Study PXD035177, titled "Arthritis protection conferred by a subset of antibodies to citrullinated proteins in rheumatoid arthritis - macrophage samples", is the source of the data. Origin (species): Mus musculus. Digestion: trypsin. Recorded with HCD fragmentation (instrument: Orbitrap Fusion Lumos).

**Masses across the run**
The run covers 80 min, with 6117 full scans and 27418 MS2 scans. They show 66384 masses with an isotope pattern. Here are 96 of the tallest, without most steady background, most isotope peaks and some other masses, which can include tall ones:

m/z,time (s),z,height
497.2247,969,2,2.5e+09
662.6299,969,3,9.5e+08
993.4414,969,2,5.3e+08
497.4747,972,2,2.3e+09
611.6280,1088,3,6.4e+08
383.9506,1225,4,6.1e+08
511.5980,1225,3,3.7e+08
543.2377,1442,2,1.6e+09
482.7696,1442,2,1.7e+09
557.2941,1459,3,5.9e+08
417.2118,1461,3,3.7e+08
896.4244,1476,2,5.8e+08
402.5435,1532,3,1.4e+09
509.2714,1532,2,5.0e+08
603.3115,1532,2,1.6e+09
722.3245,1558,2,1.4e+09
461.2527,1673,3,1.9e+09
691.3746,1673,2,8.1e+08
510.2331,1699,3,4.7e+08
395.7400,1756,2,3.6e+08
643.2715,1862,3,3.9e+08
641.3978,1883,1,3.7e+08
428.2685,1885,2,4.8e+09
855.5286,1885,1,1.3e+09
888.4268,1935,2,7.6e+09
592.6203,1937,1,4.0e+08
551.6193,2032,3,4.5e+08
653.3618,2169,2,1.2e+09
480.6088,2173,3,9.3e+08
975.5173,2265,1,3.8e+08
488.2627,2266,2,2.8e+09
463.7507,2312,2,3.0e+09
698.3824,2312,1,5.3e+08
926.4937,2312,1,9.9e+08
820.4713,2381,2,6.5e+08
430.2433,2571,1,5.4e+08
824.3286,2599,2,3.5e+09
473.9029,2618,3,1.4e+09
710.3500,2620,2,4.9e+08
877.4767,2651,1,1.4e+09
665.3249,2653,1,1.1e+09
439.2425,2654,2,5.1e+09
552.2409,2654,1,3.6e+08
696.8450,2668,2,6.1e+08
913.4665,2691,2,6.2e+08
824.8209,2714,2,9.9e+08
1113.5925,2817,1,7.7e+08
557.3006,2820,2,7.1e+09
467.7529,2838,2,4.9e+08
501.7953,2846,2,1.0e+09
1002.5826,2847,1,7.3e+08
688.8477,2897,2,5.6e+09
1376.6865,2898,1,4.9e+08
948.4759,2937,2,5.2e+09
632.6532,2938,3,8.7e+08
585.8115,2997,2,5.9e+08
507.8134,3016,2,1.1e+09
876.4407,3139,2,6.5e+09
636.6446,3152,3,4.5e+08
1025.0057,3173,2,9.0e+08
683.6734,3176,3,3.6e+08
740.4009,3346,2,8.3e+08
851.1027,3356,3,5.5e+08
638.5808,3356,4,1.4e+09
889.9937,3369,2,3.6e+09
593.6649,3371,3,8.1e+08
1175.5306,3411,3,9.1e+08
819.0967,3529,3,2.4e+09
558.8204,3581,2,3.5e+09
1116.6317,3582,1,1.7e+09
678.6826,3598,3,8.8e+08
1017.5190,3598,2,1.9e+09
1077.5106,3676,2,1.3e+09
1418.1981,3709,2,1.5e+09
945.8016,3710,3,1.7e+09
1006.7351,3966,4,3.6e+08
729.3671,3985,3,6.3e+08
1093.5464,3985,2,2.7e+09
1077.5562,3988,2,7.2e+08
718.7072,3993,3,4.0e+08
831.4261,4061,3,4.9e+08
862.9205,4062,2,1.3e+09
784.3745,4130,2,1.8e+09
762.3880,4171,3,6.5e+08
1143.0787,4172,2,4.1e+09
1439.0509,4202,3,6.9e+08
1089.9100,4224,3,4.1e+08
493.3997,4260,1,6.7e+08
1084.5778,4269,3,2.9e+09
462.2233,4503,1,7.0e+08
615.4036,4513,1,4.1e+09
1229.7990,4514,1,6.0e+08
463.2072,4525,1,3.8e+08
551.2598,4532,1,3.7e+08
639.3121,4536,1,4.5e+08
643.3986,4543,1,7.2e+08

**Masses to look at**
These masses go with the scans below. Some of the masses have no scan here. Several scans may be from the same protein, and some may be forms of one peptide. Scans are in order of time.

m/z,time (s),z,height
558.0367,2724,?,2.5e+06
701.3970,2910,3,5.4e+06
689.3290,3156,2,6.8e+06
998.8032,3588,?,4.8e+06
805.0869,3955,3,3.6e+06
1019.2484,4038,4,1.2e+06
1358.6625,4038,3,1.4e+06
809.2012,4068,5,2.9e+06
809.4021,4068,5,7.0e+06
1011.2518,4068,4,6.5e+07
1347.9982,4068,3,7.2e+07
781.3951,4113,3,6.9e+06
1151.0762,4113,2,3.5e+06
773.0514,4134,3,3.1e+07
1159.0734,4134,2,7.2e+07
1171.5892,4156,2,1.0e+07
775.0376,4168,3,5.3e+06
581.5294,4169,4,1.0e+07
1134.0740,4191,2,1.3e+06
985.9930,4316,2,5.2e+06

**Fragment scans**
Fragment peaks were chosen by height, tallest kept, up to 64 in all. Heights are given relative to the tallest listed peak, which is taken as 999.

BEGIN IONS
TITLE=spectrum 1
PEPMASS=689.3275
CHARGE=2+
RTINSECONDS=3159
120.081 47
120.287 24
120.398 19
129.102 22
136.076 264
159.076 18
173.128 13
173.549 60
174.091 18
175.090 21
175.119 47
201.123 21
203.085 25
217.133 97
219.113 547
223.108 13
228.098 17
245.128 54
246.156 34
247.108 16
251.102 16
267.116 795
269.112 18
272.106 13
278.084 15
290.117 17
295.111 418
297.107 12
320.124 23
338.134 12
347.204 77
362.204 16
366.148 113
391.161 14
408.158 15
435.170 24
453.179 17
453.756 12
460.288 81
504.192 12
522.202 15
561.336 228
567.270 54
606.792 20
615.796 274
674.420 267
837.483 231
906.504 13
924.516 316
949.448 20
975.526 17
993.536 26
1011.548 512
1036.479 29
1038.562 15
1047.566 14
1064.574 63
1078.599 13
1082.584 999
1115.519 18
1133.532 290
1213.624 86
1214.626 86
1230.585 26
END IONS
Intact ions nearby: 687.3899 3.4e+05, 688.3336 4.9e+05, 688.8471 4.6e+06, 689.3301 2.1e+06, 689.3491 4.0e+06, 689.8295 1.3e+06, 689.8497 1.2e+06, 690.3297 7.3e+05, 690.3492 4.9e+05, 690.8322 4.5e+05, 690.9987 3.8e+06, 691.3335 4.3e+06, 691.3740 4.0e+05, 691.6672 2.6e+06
Top hit: FPPSSEELETNK [70%]
Interpreted peaks: 362.204 y3, 949.448 y8, 1036.479 y9, 1133.532 y10, 567.270 y10++, 1230.585 y11, 615.796 y11++, 245.128 b2, 129.102 y1-H2O, 1115.519 y10-H2O, 606.792 y11-H2O++, 217.133 a2, 120.081 immonium F

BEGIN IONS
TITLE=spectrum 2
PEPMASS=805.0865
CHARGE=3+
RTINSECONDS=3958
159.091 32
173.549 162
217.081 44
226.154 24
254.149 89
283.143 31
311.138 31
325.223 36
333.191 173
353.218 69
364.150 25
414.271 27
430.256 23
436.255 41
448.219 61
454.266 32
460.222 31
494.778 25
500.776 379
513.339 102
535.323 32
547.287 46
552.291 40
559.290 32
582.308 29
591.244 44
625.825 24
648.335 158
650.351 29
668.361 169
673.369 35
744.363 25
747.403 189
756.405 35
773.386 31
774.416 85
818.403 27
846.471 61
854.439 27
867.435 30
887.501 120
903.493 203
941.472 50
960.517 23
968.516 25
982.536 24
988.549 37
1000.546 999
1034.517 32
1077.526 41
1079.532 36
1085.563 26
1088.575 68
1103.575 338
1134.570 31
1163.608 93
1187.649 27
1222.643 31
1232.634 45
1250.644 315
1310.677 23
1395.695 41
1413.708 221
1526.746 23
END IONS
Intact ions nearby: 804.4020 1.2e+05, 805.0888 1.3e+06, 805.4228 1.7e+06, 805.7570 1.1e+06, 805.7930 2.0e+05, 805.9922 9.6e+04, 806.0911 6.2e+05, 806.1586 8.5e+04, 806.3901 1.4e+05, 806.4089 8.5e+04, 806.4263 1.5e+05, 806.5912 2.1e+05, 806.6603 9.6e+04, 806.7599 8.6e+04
Top hit: KATLVC(+57.02)TITDFYPGVVTVDWK [99%]
Interpreted peaks: 333.191 y2, 448.219 y3, 547.287 y4, 648.335 y5, 747.403 y6, 846.471 y7, 903.493 y8, 1000.546 y9, 500.776 y9++, 1163.608 y10, 582.308 y10++, 1310.677 y11, 1526.746 y13, 414.271 b4, 513.339 b5, 673.369 b6, 774.416 b7, 887.501 b8, 988.549 b9, 494.778 b9++, 1103.575 b10, 552.291 b10++, 1250.644 b11, 625.825 b11++, 1413.708 b12, 982.536 y9-H2O, 1134.570 y20-NH3++, 756.405 b7-H2O, 1085.563 b10-H2O, 1232.634 b11-H2O, 1395.695 b12-H2O, 1222.643 a11, 217.081 internal TD, 254.149 internal PGV, 283.143 internal FY-CO, 311.138 internal FY, 353.218 internal PGVV, 364.150 internal TDF, 454.266 internal PGVVT, 159.091 immonium W

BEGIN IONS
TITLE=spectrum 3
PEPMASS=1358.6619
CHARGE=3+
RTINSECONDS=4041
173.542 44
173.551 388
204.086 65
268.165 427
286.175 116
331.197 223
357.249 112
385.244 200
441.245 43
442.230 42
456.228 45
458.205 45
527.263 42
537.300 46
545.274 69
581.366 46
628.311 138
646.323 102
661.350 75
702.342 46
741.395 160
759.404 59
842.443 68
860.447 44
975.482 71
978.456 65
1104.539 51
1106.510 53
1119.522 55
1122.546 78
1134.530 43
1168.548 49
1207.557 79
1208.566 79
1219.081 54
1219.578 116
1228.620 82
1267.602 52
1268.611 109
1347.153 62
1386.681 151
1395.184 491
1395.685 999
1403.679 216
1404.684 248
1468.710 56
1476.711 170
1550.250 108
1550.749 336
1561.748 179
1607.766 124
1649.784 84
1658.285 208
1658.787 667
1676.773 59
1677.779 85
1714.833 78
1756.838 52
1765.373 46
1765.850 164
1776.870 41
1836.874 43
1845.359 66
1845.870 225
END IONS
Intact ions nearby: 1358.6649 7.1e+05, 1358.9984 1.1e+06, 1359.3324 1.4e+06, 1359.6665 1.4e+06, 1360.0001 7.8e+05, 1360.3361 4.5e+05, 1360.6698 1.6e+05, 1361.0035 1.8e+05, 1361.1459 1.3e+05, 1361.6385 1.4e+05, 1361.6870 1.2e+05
Top hit: ATLVC(+57.02)TITDFYPGVVTVDW(+31.99)KVDGTPVTQGMETTQPSK [85%]
Interpreted peaks: 331.197 y3, 661.350 y6, 978.456 y9, 1106.510 y10, 1207.557 y11, 1403.679 y13, 702.342 y13++, 1561.748 y15, 1676.773 y16, 1168.548 y21++, 1219.081 y22++, 1268.611 y23++, 1395.184 y26++, 1476.711 y27++, 1550.250 y28++, 1607.766 y29++, 1658.285 y30++, 1714.833 y31++, 1845.359 y33++, 286.175 b3, 385.244 b4, 545.274 b5, 646.323 b6, 759.404 b7, 860.447 b8, 975.482 b9, 1122.546 b10, 441.245 y4-H2O, 442.230 y4-NH3, 1649.784 y30-NH3++, 1756.838 y32-NH3++, 1836.874 y33-NH3++, 268.165 b3-H2O, 527.263 b5-H2O, 628.311 b6-H2O, 741.395 b7-H2O, 842.443 b8-H2O, 1104.539 b10-H2O, 1267.602 b11-H2O, 357.249 a4, 1208.566 y11 13C, 1219.578 y22++ 13C, 1395.685 y26++ 13C, 1404.684 y13 13C, 1550.749 y28++ 13C, 1658.787 y30++ 13C, 1677.779 y16 13C, 1845.870 y33++ 13C

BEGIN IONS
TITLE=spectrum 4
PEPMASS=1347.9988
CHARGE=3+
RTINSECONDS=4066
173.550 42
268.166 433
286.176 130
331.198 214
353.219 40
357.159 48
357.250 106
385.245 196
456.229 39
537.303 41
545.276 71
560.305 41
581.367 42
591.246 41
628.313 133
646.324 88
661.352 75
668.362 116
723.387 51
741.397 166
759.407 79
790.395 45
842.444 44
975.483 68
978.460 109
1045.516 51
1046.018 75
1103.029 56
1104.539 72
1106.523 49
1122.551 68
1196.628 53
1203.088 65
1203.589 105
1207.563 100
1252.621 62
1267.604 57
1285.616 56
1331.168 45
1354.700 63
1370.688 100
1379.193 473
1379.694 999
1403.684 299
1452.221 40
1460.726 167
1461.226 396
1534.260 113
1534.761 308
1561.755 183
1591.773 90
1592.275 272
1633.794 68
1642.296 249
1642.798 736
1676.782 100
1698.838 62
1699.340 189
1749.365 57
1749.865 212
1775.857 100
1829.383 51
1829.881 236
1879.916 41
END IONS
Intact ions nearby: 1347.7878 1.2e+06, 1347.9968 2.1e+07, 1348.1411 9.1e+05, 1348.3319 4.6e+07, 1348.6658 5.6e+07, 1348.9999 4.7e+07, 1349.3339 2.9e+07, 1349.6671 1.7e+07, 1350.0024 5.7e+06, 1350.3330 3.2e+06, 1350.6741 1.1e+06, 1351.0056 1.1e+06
Relative to scan 3, this peptide measures about 31.99 Da lighter. The peaks in common include that scan's y3, y6, y9, y10, y11, y13, y15 and y16. Moved by the same mass, divided by the ion's charge: that scan's y22++ to 1203.088, y23++ to 1252.621, y26++ to 1379.193, y27++ to 1460.726, y28++ to 1534.260.
Top hit: ATLVC(+57.02)TITDFYPGVVTVDWKVDGTPVTQGMETTQPSK [99%]
Interpreted peaks: 331.198 y3, 560.305 y5, 661.352 y6, 790.395 y7, 978.460 y9, 1106.523 y10, 1207.563 y11, 1403.684 y13, 1561.755 y15, 1676.782 y16, 1775.857 y17, 1045.516 y19++, 1103.029 y20++, 1203.088 y22++, 1252.621 y23++, 1379.193 y26++, 1460.726 y27++, 1534.260 y28++, 1591.773 y29++, 1642.296 y30++, 1698.838 y31++, 1749.365 y32++, 1829.383 y33++, 286.176 b3, 385.245 b4, 545.276 b5, 646.324 b6, 759.407 b7, 975.483 b9, 1122.551 b10, 1285.616 b11, 1370.688 y26-NH3++, 1452.221 y27-NH3++, 1633.794 y30-NH3++, 268.166 b3-H2O, 628.313 b6-H2O, 741.397 b7-H2O, 842.444 b8-H2O, 1104.539 b10-H2O, 1267.604 b11-H2O, 357.250 a4, 353.219 internal PGVV, 1046.018 y19++ 13C, 1203.589 y22++ 13C, 1379.694 y26++ 13C, 1461.226 y27++ 13C, 1534.761 y28++ 13C, 1592.275 y29++ 13C, 1642.798 y30++ 13C, 1699.340 y31++ 13C, 1749.865 y32++ 13C

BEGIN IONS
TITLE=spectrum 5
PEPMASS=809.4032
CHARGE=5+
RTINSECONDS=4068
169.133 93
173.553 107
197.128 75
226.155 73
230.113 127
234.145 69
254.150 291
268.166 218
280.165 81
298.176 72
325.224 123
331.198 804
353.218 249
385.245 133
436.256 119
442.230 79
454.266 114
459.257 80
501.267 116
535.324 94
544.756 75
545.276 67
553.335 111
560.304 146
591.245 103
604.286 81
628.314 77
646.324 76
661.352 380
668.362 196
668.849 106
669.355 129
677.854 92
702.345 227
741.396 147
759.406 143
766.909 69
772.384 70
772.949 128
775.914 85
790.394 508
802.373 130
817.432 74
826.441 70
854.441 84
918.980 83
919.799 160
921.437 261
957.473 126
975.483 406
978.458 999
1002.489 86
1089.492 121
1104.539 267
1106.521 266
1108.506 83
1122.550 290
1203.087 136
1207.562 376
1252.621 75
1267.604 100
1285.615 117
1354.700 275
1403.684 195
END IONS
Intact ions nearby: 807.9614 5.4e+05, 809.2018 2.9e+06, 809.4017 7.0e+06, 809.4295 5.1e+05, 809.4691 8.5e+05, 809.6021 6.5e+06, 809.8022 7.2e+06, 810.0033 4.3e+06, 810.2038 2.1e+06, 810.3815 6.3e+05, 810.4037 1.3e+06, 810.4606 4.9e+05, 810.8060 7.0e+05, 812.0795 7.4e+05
Top hit: ATLVC(+57.02)TITDFYPGVVTVDWKVDGTPVTQGMETTQPSK isolated at M+1 [99%]
Interpreted peaks: 234.145 y2, 331.198 y3, 459.257 y4, 560.304 y5, 661.352 y6, 790.394 y7, 921.437 y8, 978.458 y9, 1106.521 y10, 1207.562 y11, 604.286 y11++, 1403.684 y13, 702.345 y13++, 1203.087 y22++, 1252.621 y23++, 919.799 y26+++, 385.245 b4, 545.276 b5, 646.324 b6, 759.406 b7, 975.483 b9, 1122.550 b10, 1285.615 b11, 442.230 y4-NH3, 772.384 y7-H2O, 1089.492 y10-NH3, 544.756 y10-H2O++, 268.166 b3-H2O, 628.314 b6-H2O, 741.396 b7-H2O, 957.473 b9-H2O, 1104.539 b10-H2O, 1267.604 b11-H2O, 169.133 internal PV-CO, 197.128 internal PV, 230.113 internal TQ, 254.150 internal PGV, 280.165 internal TPV-H2O, 298.176 internal TPV, 353.218 internal PGVV, 454.266 internal PGVVT, 553.335 internal PGVVTV

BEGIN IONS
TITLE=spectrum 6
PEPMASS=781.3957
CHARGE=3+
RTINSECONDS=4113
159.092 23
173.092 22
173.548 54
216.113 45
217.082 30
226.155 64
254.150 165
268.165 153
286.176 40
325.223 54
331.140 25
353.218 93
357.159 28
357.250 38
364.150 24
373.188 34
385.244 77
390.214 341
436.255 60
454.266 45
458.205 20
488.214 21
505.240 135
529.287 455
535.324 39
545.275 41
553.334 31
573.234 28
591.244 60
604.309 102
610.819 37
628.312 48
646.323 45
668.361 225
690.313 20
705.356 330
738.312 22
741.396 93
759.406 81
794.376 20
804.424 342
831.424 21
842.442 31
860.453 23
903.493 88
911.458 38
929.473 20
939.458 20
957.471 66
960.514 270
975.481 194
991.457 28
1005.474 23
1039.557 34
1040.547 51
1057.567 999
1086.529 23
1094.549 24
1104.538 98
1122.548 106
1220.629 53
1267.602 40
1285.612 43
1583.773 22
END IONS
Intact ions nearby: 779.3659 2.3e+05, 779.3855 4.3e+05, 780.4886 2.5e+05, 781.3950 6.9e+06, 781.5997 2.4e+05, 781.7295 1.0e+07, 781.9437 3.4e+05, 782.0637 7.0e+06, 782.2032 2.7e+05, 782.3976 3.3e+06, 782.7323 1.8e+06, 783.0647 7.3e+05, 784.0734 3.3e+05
Compared with scan 4, the neutral mass is about 1699.81 Da lighter. Shared peaks include scan 4's b3, b4, b5, b6, b7, b9, b10 and b11. Shifted by that mass, divided by the ion's charge: scan 4's y26++ to 529.287 (y9++ here), y27++ to 610.819 (y10++ here).
Top hit: ATLVC(+57.02)TITDFYPGVVTVDWK(+57.02) [70%]
Interpreted peaks: 390.214 y2, 505.240 y3, 604.309 y4, 705.356 y5, 804.424 y6, 903.493 y7, 960.514 y8, 1057.567 y9, 529.287 y9++, 1220.629 y10, 610.819 y10++, 1583.773 y13, 173.092 b2, 286.176 b3, 385.244 b4, 545.275 b5, 646.323 b6, 759.406 b7, 860.453 b8, 975.481 b9, 1122.548 b10, 1285.612 b11, 373.188 y2-NH3, 488.214 y3-NH3, 1039.557 y9-H2O, 1040.547 y9-NH3, 268.165 b3-H2O, 628.312 b6-H2O, 741.396 b7-H2O, 842.442 b8-H2O, 957.471 b9-H2O, 1104.538 b10-H2O, 1267.602 b11-H2O, 357.250 a4, 1094.549 a10, 217.082 internal TD, 254.150 internal PGV, 353.218 internal PGVV, 364.150 internal TDF, 454.266 internal PGVVT, 553.334 internal PGVVTV, 159.092 immonium W

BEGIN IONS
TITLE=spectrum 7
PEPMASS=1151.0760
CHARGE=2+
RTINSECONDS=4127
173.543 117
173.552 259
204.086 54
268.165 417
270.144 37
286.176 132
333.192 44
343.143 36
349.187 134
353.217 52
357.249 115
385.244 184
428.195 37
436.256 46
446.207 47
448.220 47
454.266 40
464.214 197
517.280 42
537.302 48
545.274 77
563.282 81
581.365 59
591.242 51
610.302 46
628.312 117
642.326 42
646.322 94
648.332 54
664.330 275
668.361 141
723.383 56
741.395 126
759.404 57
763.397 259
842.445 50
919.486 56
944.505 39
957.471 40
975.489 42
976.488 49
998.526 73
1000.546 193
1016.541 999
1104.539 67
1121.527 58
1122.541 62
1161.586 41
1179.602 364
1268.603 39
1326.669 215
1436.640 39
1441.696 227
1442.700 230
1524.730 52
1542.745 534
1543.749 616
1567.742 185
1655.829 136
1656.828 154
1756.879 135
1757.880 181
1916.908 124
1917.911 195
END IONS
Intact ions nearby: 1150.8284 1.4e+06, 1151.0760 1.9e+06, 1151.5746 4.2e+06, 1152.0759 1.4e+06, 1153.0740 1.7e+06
Against scan 4, the neutral mass is about 1740.84 Da lighter. Recurring here: scan 4's b3, b4, b5, b6, b7, b9 and b10.
Top hit: ATLVC(+57.02)TITDFYPGVVTVDW(+15.99)K [75%]
Interpreted peaks: 349.187 y2, 464.214 y3, 563.282 y4, 664.330 y5, 763.397 y6, 919.486 y8, 1016.541 y9, 1179.602 y10, 1326.669 y11, 1441.696 y12, 1542.745 y13, 1655.829 y14, 1756.879 y15, 1916.908 y16, 286.176 b3, 385.244 b4, 545.274 b5, 646.322 b6, 759.404 b7, 975.489 b9, 1122.541 b10, 446.207 y3-H2O, 998.526 y9-H2O, 1161.586 y10-H2O, 1524.730 y13-H2O, 268.165 b3-H2O, 628.312 b6-H2O, 741.395 b7-H2O, 842.445 b8-H2O, 957.471 b9-H2O, 1104.539 b10-H2O, 357.249 a4, 517.280 a5, 353.217 internal PGVV, 454.266 internal PGVVT, 976.488 b9 13C, 1442.700 y12 13C, 1543.749 y13 13C, 1656.828 y14 13C, 1757.880 y15 13C, 1917.911 y16 13C

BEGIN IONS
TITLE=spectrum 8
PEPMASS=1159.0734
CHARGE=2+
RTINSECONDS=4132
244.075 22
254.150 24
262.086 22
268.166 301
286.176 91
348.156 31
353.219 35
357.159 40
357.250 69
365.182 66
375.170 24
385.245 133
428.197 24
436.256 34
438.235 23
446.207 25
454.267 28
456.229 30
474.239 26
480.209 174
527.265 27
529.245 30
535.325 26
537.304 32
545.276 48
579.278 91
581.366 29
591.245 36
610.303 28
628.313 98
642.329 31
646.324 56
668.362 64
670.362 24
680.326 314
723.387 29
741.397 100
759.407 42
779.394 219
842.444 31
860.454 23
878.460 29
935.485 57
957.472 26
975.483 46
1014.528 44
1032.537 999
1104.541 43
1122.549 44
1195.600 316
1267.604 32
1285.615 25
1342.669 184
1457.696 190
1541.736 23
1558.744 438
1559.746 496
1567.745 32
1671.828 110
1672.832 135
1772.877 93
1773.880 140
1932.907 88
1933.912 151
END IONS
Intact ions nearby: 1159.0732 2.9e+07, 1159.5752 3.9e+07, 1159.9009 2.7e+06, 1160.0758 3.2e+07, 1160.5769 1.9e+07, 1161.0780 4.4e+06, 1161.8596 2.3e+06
Compared with scan 3, the neutral mass is about 1756.83 Da lighter. The peaks in common include that scan's b3, b4, b5, b6, b7, b8, b9 and b10.
Top hit: ATLVC(+57.02)TITDFYPGVVTVDW(+31.99)K [90%]
Interpreted peaks: 365.182 y2, 480.209 y3, 579.278 y4, 680.326 y5, 779.394 y6, 878.460 y7, 935.485 y8, 1032.537 y9, 1195.600 y10, 1342.669 y11, 1457.696 y12, 1558.744 y13, 1671.828 y14, 1772.877 y15, 1932.907 y16, 286.176 b3, 385.245 b4, 545.276 b5, 646.324 b6, 759.407 b7, 860.454 b8, 975.483 b9, 1122.549 b10, 1285.615 b11, 348.156 y2-NH3, 1014.528 y9-H2O, 268.166 b3-H2O, 527.265 b5-H2O, 628.313 b6-H2O, 741.397 b7-H2O, 842.444 b8-H2O, 957.472 b9-H2O, 1104.541 b10-H2O, 1267.604 b11-H2O, 357.250 a4, 244.075 internal C(+57.02)T-H2O, 254.150 internal PGV, 262.086 internal C(+57.02)T, 353.219 internal PGVV, 357.159 internal C(+57.02)TI-H2O, 375.170 internal C(+57.02)TI, 454.267 internal PGVVT, 474.239 internal TLVC(+57.02), 1559.746 y13 13C, 1672.832 y14 13C, 1773.880 y15 13C, 1933.912 y16 13C

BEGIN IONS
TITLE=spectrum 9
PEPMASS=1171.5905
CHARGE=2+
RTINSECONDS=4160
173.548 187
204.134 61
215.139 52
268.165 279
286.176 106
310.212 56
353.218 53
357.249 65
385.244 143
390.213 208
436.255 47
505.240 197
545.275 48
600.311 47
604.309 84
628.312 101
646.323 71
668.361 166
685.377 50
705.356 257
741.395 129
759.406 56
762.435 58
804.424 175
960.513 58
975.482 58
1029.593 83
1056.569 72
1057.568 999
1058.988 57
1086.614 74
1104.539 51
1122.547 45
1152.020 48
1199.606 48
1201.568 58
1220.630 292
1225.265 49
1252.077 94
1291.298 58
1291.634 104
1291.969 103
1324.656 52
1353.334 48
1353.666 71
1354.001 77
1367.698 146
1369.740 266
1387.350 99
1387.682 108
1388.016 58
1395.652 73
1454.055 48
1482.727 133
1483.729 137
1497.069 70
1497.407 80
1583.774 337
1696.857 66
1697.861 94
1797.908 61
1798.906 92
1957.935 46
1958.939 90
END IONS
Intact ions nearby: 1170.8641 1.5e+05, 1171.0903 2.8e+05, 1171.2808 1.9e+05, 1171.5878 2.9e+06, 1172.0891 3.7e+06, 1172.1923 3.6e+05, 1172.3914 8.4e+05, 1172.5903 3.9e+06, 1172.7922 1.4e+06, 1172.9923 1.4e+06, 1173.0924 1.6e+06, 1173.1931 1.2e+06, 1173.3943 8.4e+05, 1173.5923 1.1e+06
Top hit: unknown

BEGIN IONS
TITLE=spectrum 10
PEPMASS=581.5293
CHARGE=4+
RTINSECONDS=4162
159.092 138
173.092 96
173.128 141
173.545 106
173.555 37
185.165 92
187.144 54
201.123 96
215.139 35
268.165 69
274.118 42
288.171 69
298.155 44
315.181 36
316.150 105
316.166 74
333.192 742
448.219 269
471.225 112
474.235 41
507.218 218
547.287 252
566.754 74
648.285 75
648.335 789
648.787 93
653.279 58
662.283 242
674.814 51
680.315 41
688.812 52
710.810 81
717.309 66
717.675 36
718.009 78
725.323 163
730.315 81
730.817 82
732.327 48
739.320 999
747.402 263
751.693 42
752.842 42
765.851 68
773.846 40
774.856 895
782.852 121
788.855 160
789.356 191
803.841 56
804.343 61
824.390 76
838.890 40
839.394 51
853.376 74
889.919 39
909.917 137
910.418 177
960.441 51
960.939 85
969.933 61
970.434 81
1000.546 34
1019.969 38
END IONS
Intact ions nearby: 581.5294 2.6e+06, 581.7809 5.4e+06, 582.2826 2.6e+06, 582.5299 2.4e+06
Relative to scan 2, the neutral mass is about 90.15 Da lighter. The peaks in common include that scan's y2, y3, y4, y5, y6 and y9.
Top hit: ATLVC(+57.02)TITDFYPGVVTVDWK with a calcium ion in place of two protons (+37.947 Da); the site is not settled [90%]
Interpreted peaks: 333.192 y2, 448.219 y3, 547.287 y4, 648.335 y5, 747.402 y6, 1000.546 y9, 732.327 y12++, 782.852 y13++, 839.394 y14++, 889.919 y15++, 969.933 y16++, 173.092 b2, 315.181 y2-H2O, 316.166 y2-NH3, 773.846 y13-H2O++, 268.165 b3-H2O, 316.150 internal TVD, 474.235 internal TLVC(+57.02), 159.092 immonium W, 970.434 y16++ 13C

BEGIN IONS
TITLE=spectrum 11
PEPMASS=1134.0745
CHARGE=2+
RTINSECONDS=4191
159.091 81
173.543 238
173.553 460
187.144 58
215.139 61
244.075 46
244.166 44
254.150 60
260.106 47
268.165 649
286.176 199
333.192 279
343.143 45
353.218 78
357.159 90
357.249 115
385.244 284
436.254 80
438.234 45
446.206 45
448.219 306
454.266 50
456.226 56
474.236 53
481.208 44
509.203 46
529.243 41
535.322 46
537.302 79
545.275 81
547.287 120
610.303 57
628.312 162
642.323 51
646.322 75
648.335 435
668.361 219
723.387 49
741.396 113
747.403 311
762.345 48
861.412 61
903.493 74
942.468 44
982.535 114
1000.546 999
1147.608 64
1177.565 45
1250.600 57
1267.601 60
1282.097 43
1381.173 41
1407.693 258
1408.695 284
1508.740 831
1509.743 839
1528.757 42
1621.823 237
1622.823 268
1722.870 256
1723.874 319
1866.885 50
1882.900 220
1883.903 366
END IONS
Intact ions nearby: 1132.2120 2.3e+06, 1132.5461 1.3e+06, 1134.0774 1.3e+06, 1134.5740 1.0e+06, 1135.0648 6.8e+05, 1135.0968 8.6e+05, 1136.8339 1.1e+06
Against scan 8, this peptide measures about 50.00 Da lighter. The peaks in common include that scan's b3, b4, b5 and b6. Shifted by that mass: scan 8's y12 to 1407.693, y13 to 1508.740, y14 to 1621.823, y15 to 1722.870, y16 to 1882.900.
Top hit: ATLVC(+57.02)TITD(-18.01)FYPGVVTVDWK [85%]
Interpreted peaks: 333.192 y2, 448.219 y3, 547.287 y4, 648.335 y5, 747.403 y6, 903.493 y8, 1000.546 y9, 1407.693 y12, 1508.740 y13, 1621.823 y14, 1722.870 y15, 1882.900 y16, 286.176 b3, 385.244 b4, 545.275 b5, 646.322 b6, 1267.601 b11, 982.535 y9-H2O, 268.165 b3-H2O, 628.312 b6-H2O, 741.396 b7-H2O, 357.249 a4, 187.144 internal TL-CO, 215.139 internal TL, 254.150 internal PGV, 260.106 internal VC(+57.02), 353.218 internal PGVV, 454.266 internal PGVVT, 474.236 internal TLVC(+57.02), 509.203 internal TD(-18.01)FY, 159.091 immonium W, 1408.695 y12 13C, 1509.743 y13 13C, 1622.823 y14 13C, 1723.874 y15 13C, 1883.903 y16 13C

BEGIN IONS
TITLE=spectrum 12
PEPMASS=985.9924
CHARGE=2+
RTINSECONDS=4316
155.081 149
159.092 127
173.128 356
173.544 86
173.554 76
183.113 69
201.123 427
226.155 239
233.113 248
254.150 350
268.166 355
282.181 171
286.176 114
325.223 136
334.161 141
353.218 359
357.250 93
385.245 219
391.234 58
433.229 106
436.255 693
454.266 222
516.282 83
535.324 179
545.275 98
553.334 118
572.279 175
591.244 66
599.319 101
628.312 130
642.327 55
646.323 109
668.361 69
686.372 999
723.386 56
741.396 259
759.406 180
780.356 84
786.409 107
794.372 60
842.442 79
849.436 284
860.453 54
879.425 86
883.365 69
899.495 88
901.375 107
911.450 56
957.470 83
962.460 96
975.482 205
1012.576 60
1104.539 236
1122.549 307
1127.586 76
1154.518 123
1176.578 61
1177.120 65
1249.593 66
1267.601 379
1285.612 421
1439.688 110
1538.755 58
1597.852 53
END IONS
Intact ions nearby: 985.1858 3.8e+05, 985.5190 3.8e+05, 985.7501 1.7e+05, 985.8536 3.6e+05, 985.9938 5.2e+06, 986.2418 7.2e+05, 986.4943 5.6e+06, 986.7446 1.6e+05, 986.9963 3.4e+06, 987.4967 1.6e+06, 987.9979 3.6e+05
Against scan 4, this peptide measures about 2071.00 Da lighter. The peaks in common include that scan's b3, b4, b5, b6, b7, b9, b10 and b11.
Top hit: ATLVC(+57.02)TITDFYPGVVTVD [99%]
Interpreted peaks: 233.113 y2, 334.161 y3, 433.229 y4, 686.372 y7, 849.436 y8, 286.176 b3, 385.245 b4, 545.275 b5, 646.323 b6, 759.406 b7, 860.453 b8, 975.482 b9, 1122.549 b10, 1285.612 b11, 1439.688 b13, 1538.755 b14, 668.361 y7-H2O, 155.081 b2-H2O, 268.166 b3-H2O, 628.312 b6-H2O, 741.396 b7-H2O, 842.442 b8-H2O, 957.470 b9-H2O, 1104.539 b10-H2O, 1267.601 b11-H2O, 357.250 a4, 173.128 internal VT-CO, 183.113 internal VT-H2O, 201.123 internal VT, 254.150 internal PGV, 353.218 internal PGVV, 454.266 internal PGVVT, 553.334 internal PGVVTV

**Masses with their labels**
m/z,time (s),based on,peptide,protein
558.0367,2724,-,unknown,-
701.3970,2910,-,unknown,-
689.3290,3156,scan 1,FPPSSEELETNK (uncertain),"Ig lambda-1 chain C region (P01843), if the peptide is right"
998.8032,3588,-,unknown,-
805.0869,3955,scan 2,KATLVC(+57.02)TITDFYPGVVTVDWK,Ig lambda-1 chain C region (P01843)
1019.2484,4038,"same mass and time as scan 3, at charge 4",ATLVC(+57.02)TITDFYPGVVTVDW(+31.99)KVDGTPVTQGMETTQPSK,Ig lambda-1 chain C region (P01843)
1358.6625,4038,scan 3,ATLVC(+57.02)TITDFYPGVVTVDW(+31.99)KVDGTPVTQGMETTQPSK,Ig lambda-1 chain C region (P01843)
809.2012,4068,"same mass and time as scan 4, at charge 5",ATLVC(+57.02)TITDFYPGVVTVDWKVDGTPVTQGMETTQPSK,Ig lambda-1 chain C region (P01843)
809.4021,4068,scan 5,ATLVC(+57.02)TITDFYPGVVTVDWKVDGTPVTQGMETTQPSK isolated at M+1,Ig lambda-1 chain C region (P01843)
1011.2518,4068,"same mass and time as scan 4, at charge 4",ATLVC(+57.02)TITDFYPGVVTVDWKVDGTPVTQGMETTQPSK,Ig lambda-1 chain C region (P01843)
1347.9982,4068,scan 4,ATLVC(+57.02)TITDFYPGVVTVDWKVDGTPVTQGMETTQPSK,Ig lambda-1 chain C region (P01843)
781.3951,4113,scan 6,ATLVC(+57.02)TITDFYPGVVTVDWK(+57.02) (uncertain),"Ig lambda-1 chain C region (P01843), if the peptide is right"
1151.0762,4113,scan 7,ATLVC(+57.02)TITDFYPGVVTVDW(+15.99)K (uncertain),"Ig lambda-1 chain C region (P01843), if the peptide is right"
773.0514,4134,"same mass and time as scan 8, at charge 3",ATLVC(+57.02)TITDFYPGVVTVDW(+31.99)K,Ig lambda-1 chain C region (P01843)
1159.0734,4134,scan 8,ATLVC(+57.02)TITDFYPGVVTVDW(+31.99)K,Ig lambda-1 chain C region (P01843)
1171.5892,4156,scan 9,unknown,-
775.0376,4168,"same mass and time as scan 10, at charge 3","ATLVC(+57.02)TITDFYPGVVTVDWK, carrying a calcium ion in place of two protons (+37.947 Da) at an undetermined site",Ig lambda-1 chain C region (P01843)
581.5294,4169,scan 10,"ATLVC(+57.02)TITDFYPGVVTVDWK, carrying a calcium ion in place of two protons (+37.947 Da) at an undetermined site",Ig lambda-1 chain C region (P01843)
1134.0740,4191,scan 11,ATLVC(+57.02)TITD(-18.01)FYPGVVTVDWK,Ig lambda-1 chain C region (P01843)
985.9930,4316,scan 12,ATLVC(+57.02)TITDFYPGVVTVD,Ig lambda-1 chain C region (P01843)

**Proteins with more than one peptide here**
- Scans 2, 3, 4, 5, 8, 10, 11 and 12: 4 peptides of Ig lambda-1 chain C region (P01843). These scans cover residues 22-59 of its 105 residues. Scans 1, 6 and 7 may belong here too.